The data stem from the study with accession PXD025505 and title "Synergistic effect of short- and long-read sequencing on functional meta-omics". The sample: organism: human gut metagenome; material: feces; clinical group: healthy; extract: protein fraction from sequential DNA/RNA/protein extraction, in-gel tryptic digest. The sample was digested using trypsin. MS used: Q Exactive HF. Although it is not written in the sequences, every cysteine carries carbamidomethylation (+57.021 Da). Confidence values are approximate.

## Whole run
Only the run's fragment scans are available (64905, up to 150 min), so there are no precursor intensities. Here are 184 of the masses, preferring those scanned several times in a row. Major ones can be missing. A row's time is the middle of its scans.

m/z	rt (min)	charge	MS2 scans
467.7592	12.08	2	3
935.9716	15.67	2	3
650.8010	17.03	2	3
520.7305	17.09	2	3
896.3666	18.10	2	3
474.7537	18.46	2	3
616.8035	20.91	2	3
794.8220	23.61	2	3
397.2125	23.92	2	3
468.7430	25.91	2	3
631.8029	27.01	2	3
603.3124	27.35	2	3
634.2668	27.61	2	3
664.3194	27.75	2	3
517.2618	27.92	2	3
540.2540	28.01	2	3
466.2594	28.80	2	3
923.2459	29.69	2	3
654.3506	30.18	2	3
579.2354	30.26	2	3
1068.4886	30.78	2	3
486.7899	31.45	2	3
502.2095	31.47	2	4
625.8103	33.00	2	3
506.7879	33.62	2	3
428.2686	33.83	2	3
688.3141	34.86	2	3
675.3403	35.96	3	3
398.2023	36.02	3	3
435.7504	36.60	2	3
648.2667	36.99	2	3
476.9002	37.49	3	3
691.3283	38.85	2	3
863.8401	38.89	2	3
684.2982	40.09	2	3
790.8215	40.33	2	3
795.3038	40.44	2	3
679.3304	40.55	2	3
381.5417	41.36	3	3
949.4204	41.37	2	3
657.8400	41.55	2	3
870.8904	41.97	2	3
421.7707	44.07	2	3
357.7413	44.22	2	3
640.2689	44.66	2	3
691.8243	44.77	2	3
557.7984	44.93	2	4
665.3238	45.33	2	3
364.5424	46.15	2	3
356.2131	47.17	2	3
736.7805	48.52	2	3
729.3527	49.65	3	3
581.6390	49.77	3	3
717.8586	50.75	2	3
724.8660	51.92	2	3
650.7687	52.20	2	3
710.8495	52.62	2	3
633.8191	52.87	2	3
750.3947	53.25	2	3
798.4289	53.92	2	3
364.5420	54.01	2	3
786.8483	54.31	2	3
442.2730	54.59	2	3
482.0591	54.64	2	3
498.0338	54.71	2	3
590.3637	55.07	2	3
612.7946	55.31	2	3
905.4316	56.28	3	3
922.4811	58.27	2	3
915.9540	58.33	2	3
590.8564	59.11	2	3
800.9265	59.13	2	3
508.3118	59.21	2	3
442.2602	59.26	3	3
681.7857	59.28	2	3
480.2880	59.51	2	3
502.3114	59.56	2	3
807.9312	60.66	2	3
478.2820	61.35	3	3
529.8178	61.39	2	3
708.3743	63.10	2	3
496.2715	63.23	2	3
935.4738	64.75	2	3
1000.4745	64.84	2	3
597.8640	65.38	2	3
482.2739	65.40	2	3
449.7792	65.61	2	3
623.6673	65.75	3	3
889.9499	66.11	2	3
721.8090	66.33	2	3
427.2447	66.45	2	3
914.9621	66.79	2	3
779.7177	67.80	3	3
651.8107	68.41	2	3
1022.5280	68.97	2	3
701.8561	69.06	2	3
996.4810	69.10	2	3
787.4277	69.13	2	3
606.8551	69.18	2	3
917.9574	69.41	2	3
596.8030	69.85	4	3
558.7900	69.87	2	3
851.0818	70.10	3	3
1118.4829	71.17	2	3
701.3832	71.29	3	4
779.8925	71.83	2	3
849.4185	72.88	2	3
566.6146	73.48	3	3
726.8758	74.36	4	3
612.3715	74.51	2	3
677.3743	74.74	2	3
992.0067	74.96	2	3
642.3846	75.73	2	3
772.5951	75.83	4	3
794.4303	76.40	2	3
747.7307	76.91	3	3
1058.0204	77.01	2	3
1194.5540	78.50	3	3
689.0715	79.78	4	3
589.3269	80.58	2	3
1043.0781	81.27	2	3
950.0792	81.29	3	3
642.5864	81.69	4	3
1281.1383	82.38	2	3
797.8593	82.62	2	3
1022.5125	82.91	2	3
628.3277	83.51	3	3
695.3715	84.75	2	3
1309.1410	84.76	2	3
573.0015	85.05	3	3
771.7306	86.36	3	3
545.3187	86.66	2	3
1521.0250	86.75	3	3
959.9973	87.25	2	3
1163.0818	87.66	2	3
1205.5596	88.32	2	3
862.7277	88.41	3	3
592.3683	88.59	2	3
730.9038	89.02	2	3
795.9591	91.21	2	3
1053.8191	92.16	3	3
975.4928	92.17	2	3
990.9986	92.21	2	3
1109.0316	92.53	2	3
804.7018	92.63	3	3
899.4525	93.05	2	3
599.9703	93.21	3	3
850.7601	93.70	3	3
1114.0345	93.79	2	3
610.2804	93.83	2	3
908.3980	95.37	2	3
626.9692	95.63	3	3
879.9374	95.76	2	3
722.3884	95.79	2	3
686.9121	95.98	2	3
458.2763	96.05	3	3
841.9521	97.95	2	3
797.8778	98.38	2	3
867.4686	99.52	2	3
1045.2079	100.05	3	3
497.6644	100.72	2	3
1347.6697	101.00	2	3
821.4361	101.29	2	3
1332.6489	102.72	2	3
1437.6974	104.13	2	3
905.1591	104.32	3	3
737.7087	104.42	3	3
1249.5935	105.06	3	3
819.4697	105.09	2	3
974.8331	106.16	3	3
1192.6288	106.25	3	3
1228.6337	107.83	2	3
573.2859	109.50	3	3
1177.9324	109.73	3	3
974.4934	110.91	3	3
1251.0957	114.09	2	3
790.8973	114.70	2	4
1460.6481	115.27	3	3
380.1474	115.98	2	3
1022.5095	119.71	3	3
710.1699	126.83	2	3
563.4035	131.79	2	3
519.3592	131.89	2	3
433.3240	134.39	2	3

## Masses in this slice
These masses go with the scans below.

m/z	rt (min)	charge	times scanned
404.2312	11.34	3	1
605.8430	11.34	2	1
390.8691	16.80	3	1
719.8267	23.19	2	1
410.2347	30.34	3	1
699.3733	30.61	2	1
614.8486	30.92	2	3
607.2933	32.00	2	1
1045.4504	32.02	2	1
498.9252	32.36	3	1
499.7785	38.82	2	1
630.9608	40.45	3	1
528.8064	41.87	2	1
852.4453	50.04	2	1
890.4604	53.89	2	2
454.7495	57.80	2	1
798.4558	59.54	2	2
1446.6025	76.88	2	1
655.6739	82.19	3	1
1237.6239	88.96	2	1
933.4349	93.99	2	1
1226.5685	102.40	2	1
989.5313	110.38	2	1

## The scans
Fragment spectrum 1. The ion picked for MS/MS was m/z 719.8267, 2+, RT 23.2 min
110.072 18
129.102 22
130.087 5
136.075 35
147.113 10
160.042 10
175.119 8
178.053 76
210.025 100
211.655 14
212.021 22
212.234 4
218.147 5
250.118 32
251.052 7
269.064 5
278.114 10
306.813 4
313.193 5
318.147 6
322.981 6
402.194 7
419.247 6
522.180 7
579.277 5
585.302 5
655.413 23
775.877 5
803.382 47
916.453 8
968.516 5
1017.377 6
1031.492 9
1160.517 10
Ions assigned: none
Top hit: no confident match

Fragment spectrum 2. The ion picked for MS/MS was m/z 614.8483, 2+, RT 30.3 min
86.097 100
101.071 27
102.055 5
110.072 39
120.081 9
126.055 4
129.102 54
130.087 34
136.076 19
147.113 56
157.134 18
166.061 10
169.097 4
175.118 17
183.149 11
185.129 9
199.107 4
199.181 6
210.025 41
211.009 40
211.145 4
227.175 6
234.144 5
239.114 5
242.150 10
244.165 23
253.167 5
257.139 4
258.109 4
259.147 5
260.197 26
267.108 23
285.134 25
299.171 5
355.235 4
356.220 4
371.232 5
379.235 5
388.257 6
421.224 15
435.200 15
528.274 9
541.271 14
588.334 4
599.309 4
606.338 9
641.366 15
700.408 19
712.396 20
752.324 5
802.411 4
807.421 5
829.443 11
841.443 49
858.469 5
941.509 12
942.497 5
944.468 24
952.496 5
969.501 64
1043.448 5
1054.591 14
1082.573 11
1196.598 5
Ions assigned:
ion	m/z
y1	147.113
y2	260.197
y3	388.257
y5	588.334
b4	528.274
b5	641.366
b6	712.396
b7	841.443
b7++	421.224
b8	969.501
b9	1082.573
y1-H2O	129.102
y1-NH3	130.087
y3-NH3	371.232
b2-NH3	253.167
a8	941.509
a9	1054.591
parent-NH3++	606.338
int. IA-CO	157.134
int. IA	185.129
int. QI	242.150
int. EQ	258.109
imm. L/I	86.097
imm. Q	101.071
imm. E	102.055
Top hit: LREEIAEQIK
Reliability: near certain, 99%

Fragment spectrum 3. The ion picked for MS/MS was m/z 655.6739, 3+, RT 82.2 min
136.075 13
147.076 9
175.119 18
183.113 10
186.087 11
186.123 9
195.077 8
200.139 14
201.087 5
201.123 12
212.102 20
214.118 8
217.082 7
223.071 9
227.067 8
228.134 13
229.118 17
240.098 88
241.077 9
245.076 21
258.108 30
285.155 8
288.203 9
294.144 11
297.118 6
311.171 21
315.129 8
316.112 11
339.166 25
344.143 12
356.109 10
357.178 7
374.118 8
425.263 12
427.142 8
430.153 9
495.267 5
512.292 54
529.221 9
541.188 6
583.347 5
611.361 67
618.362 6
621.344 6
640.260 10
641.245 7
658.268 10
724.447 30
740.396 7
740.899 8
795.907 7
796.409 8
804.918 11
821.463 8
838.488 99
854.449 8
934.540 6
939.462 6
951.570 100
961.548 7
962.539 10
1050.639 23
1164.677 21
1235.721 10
Ions assigned:
ion	m/z
y1	175.119
y2	288.203
y3	425.263
y4	512.292
y5	611.361
y6	724.447
y7	838.488
y8	951.570
y9	1050.639
y10	1164.677
y11	1235.721
y11++	618.362
y13++	740.396
y14++	804.918
y15++	854.449
b2	258.108
b3	357.178
y4-NH3	495.267
y7-NH3	821.463
y8-NH3	934.540
y14-H2O++	795.907
y14-NH3++	796.409
b2-H2O	240.098
b3-H2O	339.166
int. AN	186.087
int. NV-CO	186.123
int. QV-CO	200.139
int. EA	201.087
int. VE-CO	201.123
int. NV	214.118
int. ED-CO	217.082
int. ED-H2O	227.067
int. QV	228.134
int. VE	229.118
int. ED	245.076
int. ANV	285.155
int. EAN-H2O	297.118
int. EAN	315.129
int. DEA	316.112
int. VED	344.143
int. EDE-H2O	356.109
int. EDE	374.118
int. DEAN	430.153
y13++ 13C	740.899
Top hit: EQVEDEANVLNIVSHLR
Reliability: near certain, 99%

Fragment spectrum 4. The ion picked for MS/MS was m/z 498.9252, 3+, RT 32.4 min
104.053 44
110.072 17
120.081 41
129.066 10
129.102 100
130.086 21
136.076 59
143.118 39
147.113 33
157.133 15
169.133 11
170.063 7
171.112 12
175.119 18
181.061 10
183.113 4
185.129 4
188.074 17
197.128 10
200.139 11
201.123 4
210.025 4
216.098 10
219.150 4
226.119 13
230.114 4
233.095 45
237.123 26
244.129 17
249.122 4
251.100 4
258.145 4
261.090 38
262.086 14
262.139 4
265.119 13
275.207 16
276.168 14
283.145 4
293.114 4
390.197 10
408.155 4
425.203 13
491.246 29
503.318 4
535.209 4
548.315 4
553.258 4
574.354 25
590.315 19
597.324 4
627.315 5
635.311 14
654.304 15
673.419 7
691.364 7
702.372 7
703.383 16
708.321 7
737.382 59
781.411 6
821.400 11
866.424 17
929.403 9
Ions assigned:
ion	m/z
y1	147.113
y2	262.139
y3	425.203
y4	553.258
y5	654.304
y8	929.403
y11++	627.315
b2	171.112
y1-H2O	129.102
y1-NH3	130.086
y2-H2O	244.129
a2	143.118
imm. M	104.053
imm. Y	136.076
Top hit: GLAKPVGSMTQYDK
Reliability: near certain, 99%

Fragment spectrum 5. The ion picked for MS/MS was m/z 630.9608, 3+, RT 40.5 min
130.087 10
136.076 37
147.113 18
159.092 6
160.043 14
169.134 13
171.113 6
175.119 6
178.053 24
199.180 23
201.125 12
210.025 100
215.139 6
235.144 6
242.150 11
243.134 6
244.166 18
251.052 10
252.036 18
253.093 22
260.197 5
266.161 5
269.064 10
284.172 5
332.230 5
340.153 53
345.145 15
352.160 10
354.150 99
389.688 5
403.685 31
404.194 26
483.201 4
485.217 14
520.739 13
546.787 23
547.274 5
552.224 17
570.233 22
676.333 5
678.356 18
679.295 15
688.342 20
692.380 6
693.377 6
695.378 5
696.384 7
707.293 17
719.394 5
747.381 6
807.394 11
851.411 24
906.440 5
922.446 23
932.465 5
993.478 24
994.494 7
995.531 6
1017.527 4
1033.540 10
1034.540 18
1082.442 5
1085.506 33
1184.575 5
Ions assigned:
ion	m/z
y1	147.113
y2	244.166
y3	404.194
y6	688.342
y7	851.411
y8	922.446
y9	1085.506
y10	1184.575
b2	253.093
b3	352.160
b4	483.201
b5	570.233
b6	707.293
b6++	354.150
b7++	403.685
b8++	485.217
b9++	520.739
y1-NH3	130.087
b5-H2O	552.224
b6-H2O++	345.145
a6	679.295
imm. Y	136.076
Top hit: HDVMSHVYAYGVQCPK
Reliability: near certain, 99%

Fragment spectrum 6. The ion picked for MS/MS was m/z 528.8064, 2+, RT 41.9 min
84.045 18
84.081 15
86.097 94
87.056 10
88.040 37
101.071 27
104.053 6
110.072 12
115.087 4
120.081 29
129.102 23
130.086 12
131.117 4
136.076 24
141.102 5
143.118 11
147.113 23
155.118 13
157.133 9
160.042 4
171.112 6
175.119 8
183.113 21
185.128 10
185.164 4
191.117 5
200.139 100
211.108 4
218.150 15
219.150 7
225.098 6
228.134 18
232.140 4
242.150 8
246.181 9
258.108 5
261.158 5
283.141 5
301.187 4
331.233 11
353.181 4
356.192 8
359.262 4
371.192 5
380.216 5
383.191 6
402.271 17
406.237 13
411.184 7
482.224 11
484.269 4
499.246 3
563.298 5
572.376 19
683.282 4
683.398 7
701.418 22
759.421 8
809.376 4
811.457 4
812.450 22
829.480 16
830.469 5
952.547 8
Ions assigned:
ion	m/z
y1	147.113
y2	218.150
y3	331.233
y4	402.271
y6	572.376
y7	701.418
y8	829.480
b2	228.134
b3	356.192
y1-H2O	129.102
y1-NH3	130.086
y8-NH3	812.450
y8-H2O++	406.237
b2-NH3	211.108
a1	87.056
a2	200.139
int. GI-CO	143.118
int. IA-CO	157.133
int. GI	171.112
int. IA	185.128
int. LQ	242.150
int. QE	258.108
int. LQE-H2O	353.181
int. LQE	371.192
imm. E-H2O	84.045
imm. K-NH3	84.081
imm. L/I	86.097
imm. Q	101.071
Top hit: NLQEGIALAK
Reliability: near certain, 99%

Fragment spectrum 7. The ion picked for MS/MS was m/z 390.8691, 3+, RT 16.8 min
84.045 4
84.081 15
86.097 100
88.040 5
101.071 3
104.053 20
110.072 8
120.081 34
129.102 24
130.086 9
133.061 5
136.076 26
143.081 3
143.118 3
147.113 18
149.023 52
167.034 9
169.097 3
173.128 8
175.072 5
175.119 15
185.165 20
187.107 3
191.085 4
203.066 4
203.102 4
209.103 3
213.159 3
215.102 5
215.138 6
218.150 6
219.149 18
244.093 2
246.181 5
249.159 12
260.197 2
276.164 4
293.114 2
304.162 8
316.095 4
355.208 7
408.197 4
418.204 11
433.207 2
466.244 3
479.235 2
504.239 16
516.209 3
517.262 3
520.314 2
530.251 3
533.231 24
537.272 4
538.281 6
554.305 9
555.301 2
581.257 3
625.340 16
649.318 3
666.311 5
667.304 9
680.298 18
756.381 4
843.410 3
Ions assigned:
ion	m/z
y1	147.113
y2	218.150
y3	355.208
y5	554.305
y6	625.340
y7	756.381
y8	843.410
b2	213.159
y1-H2O	129.102
y1-NH3	130.086
y4-NH3	466.244
y5-NH3	537.272
a2	185.165
int. AAQH	408.197
imm. Q-NH3	84.045
imm. K-NH3	84.081
imm. L/I	86.097
imm. D	88.040
imm. Q	101.071
imm. M	104.053
imm. H	110.072
Top hit: IVDSMAAQHAK
Reliability: near certain, 99%

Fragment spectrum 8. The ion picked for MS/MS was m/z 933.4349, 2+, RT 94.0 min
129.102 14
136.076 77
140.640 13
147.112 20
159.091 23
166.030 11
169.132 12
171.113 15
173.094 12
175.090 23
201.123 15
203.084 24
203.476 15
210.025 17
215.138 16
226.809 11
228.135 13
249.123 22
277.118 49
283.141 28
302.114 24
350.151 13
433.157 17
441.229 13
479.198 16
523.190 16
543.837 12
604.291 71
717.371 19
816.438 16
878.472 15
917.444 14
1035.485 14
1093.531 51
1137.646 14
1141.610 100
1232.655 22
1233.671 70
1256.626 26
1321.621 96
Ions assigned:
ion	m/z
y1	147.112
y5	604.291
y6	717.371
y7	816.438
y10	1141.610
y11	1256.626
b2	203.084
b3	350.151
b4	479.198
y1-H2O	129.102
a2	175.090
Top hit: AMFEMDPDLVIDQVDK
Reliability: near certain, 99%

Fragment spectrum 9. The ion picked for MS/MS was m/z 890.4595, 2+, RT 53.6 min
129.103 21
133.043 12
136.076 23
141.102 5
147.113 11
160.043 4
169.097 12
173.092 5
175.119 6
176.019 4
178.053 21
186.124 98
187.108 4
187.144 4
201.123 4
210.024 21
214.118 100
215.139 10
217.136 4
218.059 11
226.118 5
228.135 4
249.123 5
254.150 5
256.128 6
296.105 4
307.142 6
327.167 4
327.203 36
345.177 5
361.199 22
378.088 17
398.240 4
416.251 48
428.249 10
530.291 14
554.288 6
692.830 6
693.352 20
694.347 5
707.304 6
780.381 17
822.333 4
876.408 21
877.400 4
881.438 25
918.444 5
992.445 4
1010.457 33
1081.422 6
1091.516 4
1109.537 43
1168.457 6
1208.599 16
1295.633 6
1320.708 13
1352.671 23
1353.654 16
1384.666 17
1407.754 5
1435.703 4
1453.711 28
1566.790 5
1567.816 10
Ions assigned:
ion	m/z
y1	147.113
y4	416.251
y5	530.291
y6	693.352
y7	780.381
y8	881.438
y10	1109.537
y11	1208.599
y12	1295.633
y13	1352.671
y14	1453.711
y15	1566.790
b2	214.118
b3	327.203
b4	428.249
y1-H2O	129.103
y2-NH3	201.123
y4-H2O	398.240
y10-H2O	1091.516
y14-H2O	1435.703
b6-H2O	554.288
a2	186.124
int. SV-H2O	169.097
int. TA	173.092
int. SV	187.108
int. IT-CO	187.144
int. IT	215.139
int. TGSV	345.177
imm. Y	136.076
Top hit: NVITGSVVETSYNPTAK
Reliability: near certain, 99%

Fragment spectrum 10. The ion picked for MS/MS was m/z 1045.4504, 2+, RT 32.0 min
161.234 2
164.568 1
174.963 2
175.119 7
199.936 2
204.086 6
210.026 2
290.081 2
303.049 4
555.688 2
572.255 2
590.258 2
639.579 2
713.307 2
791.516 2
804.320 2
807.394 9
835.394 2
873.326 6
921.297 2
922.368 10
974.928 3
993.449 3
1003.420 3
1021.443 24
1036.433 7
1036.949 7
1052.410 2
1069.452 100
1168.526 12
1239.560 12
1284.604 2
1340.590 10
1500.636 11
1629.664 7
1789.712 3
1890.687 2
Ions assigned:
ion	m/z
y1	175.119
y6	713.307
y7	873.326
y9	1069.452
y10	1168.526
y11	1239.560
y12	1340.590
y13	1500.636
y14	1629.664
y15	1789.712
b5	590.258
b8	922.368
b9	1021.443
b5-H2O	572.255
b9-H2O	1003.420
a9	993.449
parent-H2O++	1036.433
int. CE	290.081
Top hit: KATCECTAVPVCCGSAYR
Reliability: near certain, 99%

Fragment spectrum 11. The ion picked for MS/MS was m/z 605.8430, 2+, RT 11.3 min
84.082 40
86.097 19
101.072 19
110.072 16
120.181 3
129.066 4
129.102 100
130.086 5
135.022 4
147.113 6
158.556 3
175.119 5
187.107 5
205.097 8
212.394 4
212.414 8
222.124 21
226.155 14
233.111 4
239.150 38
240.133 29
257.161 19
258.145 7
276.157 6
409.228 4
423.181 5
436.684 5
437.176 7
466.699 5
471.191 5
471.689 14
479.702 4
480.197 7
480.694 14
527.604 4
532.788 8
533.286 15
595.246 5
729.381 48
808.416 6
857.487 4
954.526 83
Ions assigned:
ion	m/z
y1	147.113
y2	276.157
y6	729.381
y7	857.487
y8	954.526
b2	257.161
b9++	532.788
y1-H2O	129.102
y1-NH3	130.086
y2-H2O	258.145
y9-NH3++	533.286
b2-H2O	239.150
b2-NH3	240.133
int. PK	226.155
imm. K-NH3	84.082
imm. Q	101.072
Top hit: KQPKPQVEEK
Reliability: near certain, 99%

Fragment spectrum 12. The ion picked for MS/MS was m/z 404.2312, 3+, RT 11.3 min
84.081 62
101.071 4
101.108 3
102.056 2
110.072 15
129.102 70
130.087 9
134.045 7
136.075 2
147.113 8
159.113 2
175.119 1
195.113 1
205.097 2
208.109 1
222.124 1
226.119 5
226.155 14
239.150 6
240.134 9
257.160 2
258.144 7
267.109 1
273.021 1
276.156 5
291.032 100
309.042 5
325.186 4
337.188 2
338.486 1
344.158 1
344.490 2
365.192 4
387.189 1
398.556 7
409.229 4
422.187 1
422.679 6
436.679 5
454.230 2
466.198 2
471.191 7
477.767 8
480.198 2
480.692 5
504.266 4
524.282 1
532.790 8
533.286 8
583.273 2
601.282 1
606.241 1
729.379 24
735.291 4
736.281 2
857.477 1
Same neutral mass as scan 11, at another charge and at about the same time. Recurring here: scan 11's b2, b9++, y1, y2, y6 and y7.
Ions assigned:
ion	m/z
y1	147.113
y2	276.156
y4	504.266
y6	729.379
y6++	365.192
y7	857.477
y8++	477.767
b2	257.160
b9++	532.790
y1-H2O	129.102
y1-NH3	130.087
y2-H2O	258.144
y3-H2O	387.189
y9-NH3++	533.286
b2-H2O	239.150
b2-NH3	240.134
b3-NH3	337.188
b9-NH3++	524.282
a1	101.108
parent-NH3+++	398.556
int. PQV	325.186
int. PQVE	454.230
int. PQVEE	583.273
imm. K-NH3	84.081
imm. Q	101.071
imm. E	102.056
Top hit: KQPKPQVEEK
Reliability: near certain, 99%

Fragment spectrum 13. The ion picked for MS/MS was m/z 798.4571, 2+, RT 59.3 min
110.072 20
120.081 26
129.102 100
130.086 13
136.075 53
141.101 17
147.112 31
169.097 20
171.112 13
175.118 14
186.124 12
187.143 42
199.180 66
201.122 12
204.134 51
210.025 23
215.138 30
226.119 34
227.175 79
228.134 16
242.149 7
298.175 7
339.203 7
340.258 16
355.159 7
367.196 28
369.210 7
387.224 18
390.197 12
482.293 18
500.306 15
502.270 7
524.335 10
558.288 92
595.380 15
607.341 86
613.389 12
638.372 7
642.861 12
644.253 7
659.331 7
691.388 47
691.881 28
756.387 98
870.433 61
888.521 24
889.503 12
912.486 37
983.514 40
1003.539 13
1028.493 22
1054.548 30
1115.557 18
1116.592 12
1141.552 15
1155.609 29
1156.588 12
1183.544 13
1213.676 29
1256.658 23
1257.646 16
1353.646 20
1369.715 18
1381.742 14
Ions assigned:
ion	m/z
y1	175.118
y4	524.335
y5	638.372
y7	888.521
y8	1003.539
y8++	502.270
y10	1213.676
y10++	607.341
y11++	642.861
y12++	691.388
b2	215.138
a2	187.143
imm. H	110.072
Top hit: TLPAPLDHINLHVR
Reliability: near certain, 99%

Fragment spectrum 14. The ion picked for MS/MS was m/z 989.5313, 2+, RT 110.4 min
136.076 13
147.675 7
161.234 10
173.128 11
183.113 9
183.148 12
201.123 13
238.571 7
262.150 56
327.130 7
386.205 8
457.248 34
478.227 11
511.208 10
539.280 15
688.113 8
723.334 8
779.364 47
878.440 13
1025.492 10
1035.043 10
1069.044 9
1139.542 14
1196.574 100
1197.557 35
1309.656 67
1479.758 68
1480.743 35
Ions assigned:
ion	m/z
y2	262.150
y4	478.227
y7	779.364
y8	878.440
y9	1025.492
y10	1139.542
y11	1196.574
y12	1309.656
y14	1479.758
b2	201.123
b4	386.205
b2-H2O	183.113
b6-NH3	539.280
a2	173.128
Top hit: SLANLGLLGNFVGMLTDSR
Reliability: very likely, 90%

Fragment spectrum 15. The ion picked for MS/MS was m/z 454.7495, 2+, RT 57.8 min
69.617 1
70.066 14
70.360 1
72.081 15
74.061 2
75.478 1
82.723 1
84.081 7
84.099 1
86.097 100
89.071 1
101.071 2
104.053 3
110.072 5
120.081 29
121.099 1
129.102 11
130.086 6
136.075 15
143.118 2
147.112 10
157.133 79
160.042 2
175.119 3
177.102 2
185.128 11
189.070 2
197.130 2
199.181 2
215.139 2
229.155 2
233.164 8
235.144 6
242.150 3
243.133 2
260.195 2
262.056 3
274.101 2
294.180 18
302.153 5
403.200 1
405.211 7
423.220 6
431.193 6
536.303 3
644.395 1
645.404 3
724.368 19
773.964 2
Ions assigned:
ion	m/z
y1	147.112
y2	294.180
y3	423.220
y4	536.303
y6	724.368
b2	185.128
b3	242.150
y1-H2O	129.102
y1-NH3	130.086
y3-H2O	405.211
a2	157.133
int. GM	189.070
int. IE-CO	215.139
int. IE	243.133
int. IGM	302.153
int. GMIE	431.193
imm. K-NH3	84.081
imm. L/I	86.097
imm. M	104.053
imm. F	120.081
Top hit: AIGMIEFK
Reliability: near certain, 99%

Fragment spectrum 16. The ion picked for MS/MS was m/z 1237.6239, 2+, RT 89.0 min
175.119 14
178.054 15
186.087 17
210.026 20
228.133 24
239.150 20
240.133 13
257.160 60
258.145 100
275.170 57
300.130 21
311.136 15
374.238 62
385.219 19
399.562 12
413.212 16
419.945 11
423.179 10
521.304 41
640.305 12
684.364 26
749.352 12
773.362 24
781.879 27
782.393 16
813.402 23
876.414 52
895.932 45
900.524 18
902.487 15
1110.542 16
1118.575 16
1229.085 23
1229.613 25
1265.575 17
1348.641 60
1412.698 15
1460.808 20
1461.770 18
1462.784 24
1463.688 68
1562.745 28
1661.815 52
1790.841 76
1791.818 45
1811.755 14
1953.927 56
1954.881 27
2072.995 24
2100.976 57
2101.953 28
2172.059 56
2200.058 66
Ions assigned:
ion	m/z
y2	275.170
y3	374.238
y4	521.304
y5	684.364
y6	813.402
b2	186.087
b3	300.130
b4	413.212
b8	902.487
b12	1348.641
b13	1463.688
b14	1562.745
b14++	781.879
b15	1661.815
b16	1790.841
b16++	895.932
b17	1953.927
b18	2100.976
b19	2200.058
y2-H2O	257.160
y2-NH3	258.145
b14-NH3++	773.362
a4	385.219
a18	2072.995
a19	2172.059
parent-NH3++	1229.085
int. NI	228.133
int. YF	311.136
Top hit: GQNILGYRPYADDVVEYFVQK
Reliability: near certain, 99%

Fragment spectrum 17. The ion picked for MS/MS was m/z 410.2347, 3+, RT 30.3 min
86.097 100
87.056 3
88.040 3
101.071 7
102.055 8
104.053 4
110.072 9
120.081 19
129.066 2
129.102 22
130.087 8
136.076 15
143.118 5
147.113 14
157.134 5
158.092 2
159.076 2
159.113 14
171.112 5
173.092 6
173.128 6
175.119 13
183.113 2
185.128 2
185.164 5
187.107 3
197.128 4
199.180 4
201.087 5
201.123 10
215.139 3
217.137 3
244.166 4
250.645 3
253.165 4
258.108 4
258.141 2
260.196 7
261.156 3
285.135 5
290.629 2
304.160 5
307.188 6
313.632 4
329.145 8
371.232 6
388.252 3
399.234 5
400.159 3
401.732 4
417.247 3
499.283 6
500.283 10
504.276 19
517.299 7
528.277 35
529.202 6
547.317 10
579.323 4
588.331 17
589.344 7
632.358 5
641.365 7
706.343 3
Same neutral mass as scan 2, in a different charge state and at about the same time. Shared peaks include scan 2's b4, b5, y1, y2, y3 and y5.
Ions assigned:
ion	m/z
y1	147.113
y2	260.196
y3	388.252
y4	517.299
y5	588.331
b3	399.234
b4	528.277
b5	641.365
y1-H2O	129.102
y1-NH3	130.087
y3-NH3	371.232
y4-H2O	499.283
b2-NH3	253.165
a4	500.283
int. IA-CO	157.134
int. AE-CO	173.092
int. IA	185.128
int. AE	201.087
int. EQ	258.108
int. AEQ	329.145
imm. L/I	86.097
imm. Q	101.071
imm. E	102.055
Top hit: LREEIAEQIK
Reliability: near certain, 99%

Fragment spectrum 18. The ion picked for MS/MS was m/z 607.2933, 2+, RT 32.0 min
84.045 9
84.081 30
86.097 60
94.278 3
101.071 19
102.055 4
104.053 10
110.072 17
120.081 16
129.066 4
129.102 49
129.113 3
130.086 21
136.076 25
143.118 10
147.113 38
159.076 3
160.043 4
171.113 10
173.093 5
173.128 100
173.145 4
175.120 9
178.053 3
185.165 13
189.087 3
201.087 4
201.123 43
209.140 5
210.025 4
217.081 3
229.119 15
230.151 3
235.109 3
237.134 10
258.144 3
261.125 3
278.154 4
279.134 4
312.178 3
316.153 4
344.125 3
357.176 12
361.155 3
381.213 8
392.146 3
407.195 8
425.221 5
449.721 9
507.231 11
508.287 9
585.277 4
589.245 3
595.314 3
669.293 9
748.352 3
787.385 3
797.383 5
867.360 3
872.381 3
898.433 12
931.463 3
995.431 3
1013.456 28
Ions assigned:
ion	m/z
y1	147.113
y2	278.154
y3	425.221
y5	669.293
y6	797.383
y7	898.433
y7++	449.721
y8	1013.456
y8++	507.231
b2	201.123
b3	316.153
y1-H2O	129.102
y1-NH3	130.086
y2-NH3	261.125
a2	173.128
int. DT-CO	189.087
int. DT	217.081
int. ID	229.119
int. TK	230.151
int. KE	258.144
int. EDF	392.146
imm. E-H2O	84.045
imm. K-NH3	84.081
imm. L/I	86.097
imm. E	102.055
imm. M	104.053
imm. F	120.081
Top hit: SIDTKEDFMK
Reliability: near certain, 99%

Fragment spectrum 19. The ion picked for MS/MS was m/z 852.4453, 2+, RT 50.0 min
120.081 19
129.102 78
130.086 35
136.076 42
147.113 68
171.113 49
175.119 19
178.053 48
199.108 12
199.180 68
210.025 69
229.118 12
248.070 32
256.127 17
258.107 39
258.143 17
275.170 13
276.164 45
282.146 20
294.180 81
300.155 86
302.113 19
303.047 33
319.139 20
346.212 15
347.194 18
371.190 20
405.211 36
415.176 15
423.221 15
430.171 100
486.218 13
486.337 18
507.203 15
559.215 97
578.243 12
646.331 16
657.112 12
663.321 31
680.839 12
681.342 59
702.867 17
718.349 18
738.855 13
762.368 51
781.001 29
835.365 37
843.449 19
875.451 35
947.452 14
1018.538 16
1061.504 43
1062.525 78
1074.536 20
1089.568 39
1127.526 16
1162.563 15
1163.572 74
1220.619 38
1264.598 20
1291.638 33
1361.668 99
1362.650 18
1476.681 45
Ions assigned:
ion	m/z
y1	147.113
y3	347.194
y9	1018.538
y10	1089.568
y11	1220.619
y12++	646.331
y13++	702.867
b2	171.113
b3	300.155
y1-H2O	129.102
y1-NH3	130.086
y2-H2O	258.143
b3-H2O	282.146
b11-H2O	1127.526
parent-H2O++	843.449
int. GELA	371.190
Top hit: LGELAMADKESIVAEK
Reliability: near certain, 99%

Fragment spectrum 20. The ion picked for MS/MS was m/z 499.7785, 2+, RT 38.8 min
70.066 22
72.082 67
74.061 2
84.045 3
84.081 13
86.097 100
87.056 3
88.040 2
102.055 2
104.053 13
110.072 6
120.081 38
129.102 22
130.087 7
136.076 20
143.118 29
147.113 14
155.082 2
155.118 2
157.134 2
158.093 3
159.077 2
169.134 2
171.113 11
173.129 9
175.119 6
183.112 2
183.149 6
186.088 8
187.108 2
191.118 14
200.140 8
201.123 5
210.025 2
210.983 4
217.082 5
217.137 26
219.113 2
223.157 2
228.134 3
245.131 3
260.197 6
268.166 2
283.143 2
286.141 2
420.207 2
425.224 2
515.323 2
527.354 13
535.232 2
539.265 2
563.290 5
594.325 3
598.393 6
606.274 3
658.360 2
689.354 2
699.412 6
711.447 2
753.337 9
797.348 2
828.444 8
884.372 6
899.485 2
Ions assigned:
ion	m/z
y1	147.113
y2	260.197
y5	527.354
y6	598.393
y8	828.444
y9	899.485
b2	171.113
b3	286.141
y1-H2O	129.102
y1-NH3	130.087
a2	143.118
int. PG	155.082
int. PGL	268.166
imm. P	70.066
imm. V	72.082
imm. K-NH3	84.081
imm. L/I	86.097
imm. D	88.040
Top hit: VADDAPGLLK
Reliability: near certain, 99%

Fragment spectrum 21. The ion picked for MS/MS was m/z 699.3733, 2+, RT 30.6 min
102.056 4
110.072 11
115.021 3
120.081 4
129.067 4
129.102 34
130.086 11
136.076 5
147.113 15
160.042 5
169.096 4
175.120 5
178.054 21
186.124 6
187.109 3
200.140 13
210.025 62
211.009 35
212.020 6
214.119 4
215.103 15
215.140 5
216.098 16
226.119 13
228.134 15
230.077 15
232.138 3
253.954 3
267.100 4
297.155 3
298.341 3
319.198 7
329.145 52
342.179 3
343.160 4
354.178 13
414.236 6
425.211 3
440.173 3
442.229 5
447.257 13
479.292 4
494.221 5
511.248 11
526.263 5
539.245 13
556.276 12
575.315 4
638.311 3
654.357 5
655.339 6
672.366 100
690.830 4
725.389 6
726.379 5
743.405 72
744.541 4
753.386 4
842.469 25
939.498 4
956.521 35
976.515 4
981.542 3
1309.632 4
Ions assigned:
ion	m/z
y1	147.113
y3	319.198
y4	447.257
y5	575.315
y6	672.366
y7	743.405
y8	842.469
y9	956.521
b2	215.103
b3	329.145
b4	442.229
b5	556.276
b6	655.339
b7	726.379
y1-H2O	129.102
y1-NH3	130.086
y2-H2O	200.140
y6-H2O	654.357
y7-H2O	725.389
y9-NH3	939.498
b5-NH3	539.245
b6-NH3	638.311
a2	187.109
a4	414.236
int. AP	169.096
int. NV-CO	186.124
int. NV	214.119
int. PQ	226.119
int. NL	228.134
int. DN	230.077
int. APQ	297.155
int. NLN	342.179
int. DNL	343.160
int. PQQ	354.178
int. PQQTA	526.263
Top hit: VDNLNVAPQQTAK
Reliability: near certain, 99%

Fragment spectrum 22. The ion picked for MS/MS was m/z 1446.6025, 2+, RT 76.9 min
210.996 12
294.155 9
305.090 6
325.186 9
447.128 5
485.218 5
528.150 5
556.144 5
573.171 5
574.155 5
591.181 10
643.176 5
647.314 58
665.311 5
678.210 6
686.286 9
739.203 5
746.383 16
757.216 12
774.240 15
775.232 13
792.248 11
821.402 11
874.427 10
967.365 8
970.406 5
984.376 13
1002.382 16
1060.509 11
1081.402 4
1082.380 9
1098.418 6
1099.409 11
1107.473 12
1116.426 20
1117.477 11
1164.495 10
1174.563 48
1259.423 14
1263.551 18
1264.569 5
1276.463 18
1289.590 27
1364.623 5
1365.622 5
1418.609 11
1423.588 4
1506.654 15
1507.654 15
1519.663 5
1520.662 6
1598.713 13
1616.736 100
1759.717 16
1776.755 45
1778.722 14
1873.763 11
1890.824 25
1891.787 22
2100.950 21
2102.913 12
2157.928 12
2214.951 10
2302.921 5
Ions assigned:
ion	m/z
y6	647.314
y7	746.383
y8	874.427
y9	1060.509
y11	1174.563
y12	1289.590
y13	1418.609
y14	1519.663
y15	1616.736
y16	1776.755
y17	1890.824
y19	2100.950
y20	2157.928
y21	2214.951
b3	305.090
b6	591.181
b7	678.210
b9	792.248
b11	1002.382
b12	1116.426
b13	1276.463
y15-H2O	1598.713
y16-NH3	1759.717
y17-NH3	1873.763
b6-H2O	573.171
b6-NH3	574.155
b9-H2O	774.240
b9-NH3	775.232
b11-H2O	984.376
b12-H2O	1098.418
b12-NH3	1099.409
b13-NH3	1259.423
int. VHG	294.155
int. PLN	325.186
int. CNGD	447.128
int. PLNC	485.218
y14 13C	1520.662
Top hit: SGCNGDSGGPLNCPTEDGGWQVHGVTSF
Reliability: near certain, 99%

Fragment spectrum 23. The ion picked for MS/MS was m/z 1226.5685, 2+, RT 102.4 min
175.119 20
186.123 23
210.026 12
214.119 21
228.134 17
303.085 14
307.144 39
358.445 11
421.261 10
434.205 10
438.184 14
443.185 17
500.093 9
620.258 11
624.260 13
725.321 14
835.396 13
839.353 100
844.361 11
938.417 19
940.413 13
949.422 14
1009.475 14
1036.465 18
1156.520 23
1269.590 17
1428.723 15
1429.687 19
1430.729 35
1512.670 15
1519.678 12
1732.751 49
Ions assigned:
ion	m/z
y2	307.144
y3	438.184
y4	624.260
y5	725.321
y7	839.353
y8	938.417
y9	1009.475
y10	1156.520
y11	1269.590
y13	1512.670
y15	1732.751
b2	214.119
b4	443.185
a2	186.123
int. AVG	228.134
Top hit: NVNDYLGYDQIFAVGGTWMCK picked at isotope +1
Reliability: near certain, 99%

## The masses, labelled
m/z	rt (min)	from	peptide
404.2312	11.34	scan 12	KQPKPQVEEK
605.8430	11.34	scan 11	KQPKPQVEEK
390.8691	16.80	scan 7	IVDSMAAQHAK
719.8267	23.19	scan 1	unknown
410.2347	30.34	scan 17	LREEIAEQIK
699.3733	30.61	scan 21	VDNLNVAPQQTAK
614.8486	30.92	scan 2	LREEIAEQIK
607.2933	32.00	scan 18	SIDTKEDFMK
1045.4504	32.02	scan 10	KATCECTAVPVCCGSAYR
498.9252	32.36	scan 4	GLAKPVGSMTQYDK
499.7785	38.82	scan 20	VADDAPGLLK
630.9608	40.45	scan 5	HDVMSHVYAYGVQCPK
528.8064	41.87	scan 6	NLQEGIALAK
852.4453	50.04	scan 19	LGELAMADKESIVAEK
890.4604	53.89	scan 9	NVITGSVVETSYNPTAK
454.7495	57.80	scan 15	AIGMIEFK
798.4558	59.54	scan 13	TLPAPLDHINLHVR
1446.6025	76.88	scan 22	SGCNGDSGGPLNCPTEDGGWQVHGVTSF
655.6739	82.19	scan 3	EQVEDEANVLNIVSHLR
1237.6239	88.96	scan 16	GQNILGYRPYADDVVEYFVQK
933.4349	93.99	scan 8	AMFEMDPDLVIDQVDK
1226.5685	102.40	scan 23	NVNDYLGYDQIFAVGGTWMCK picked at isotope +1
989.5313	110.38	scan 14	SLANLGLLGNFVGMLTDSR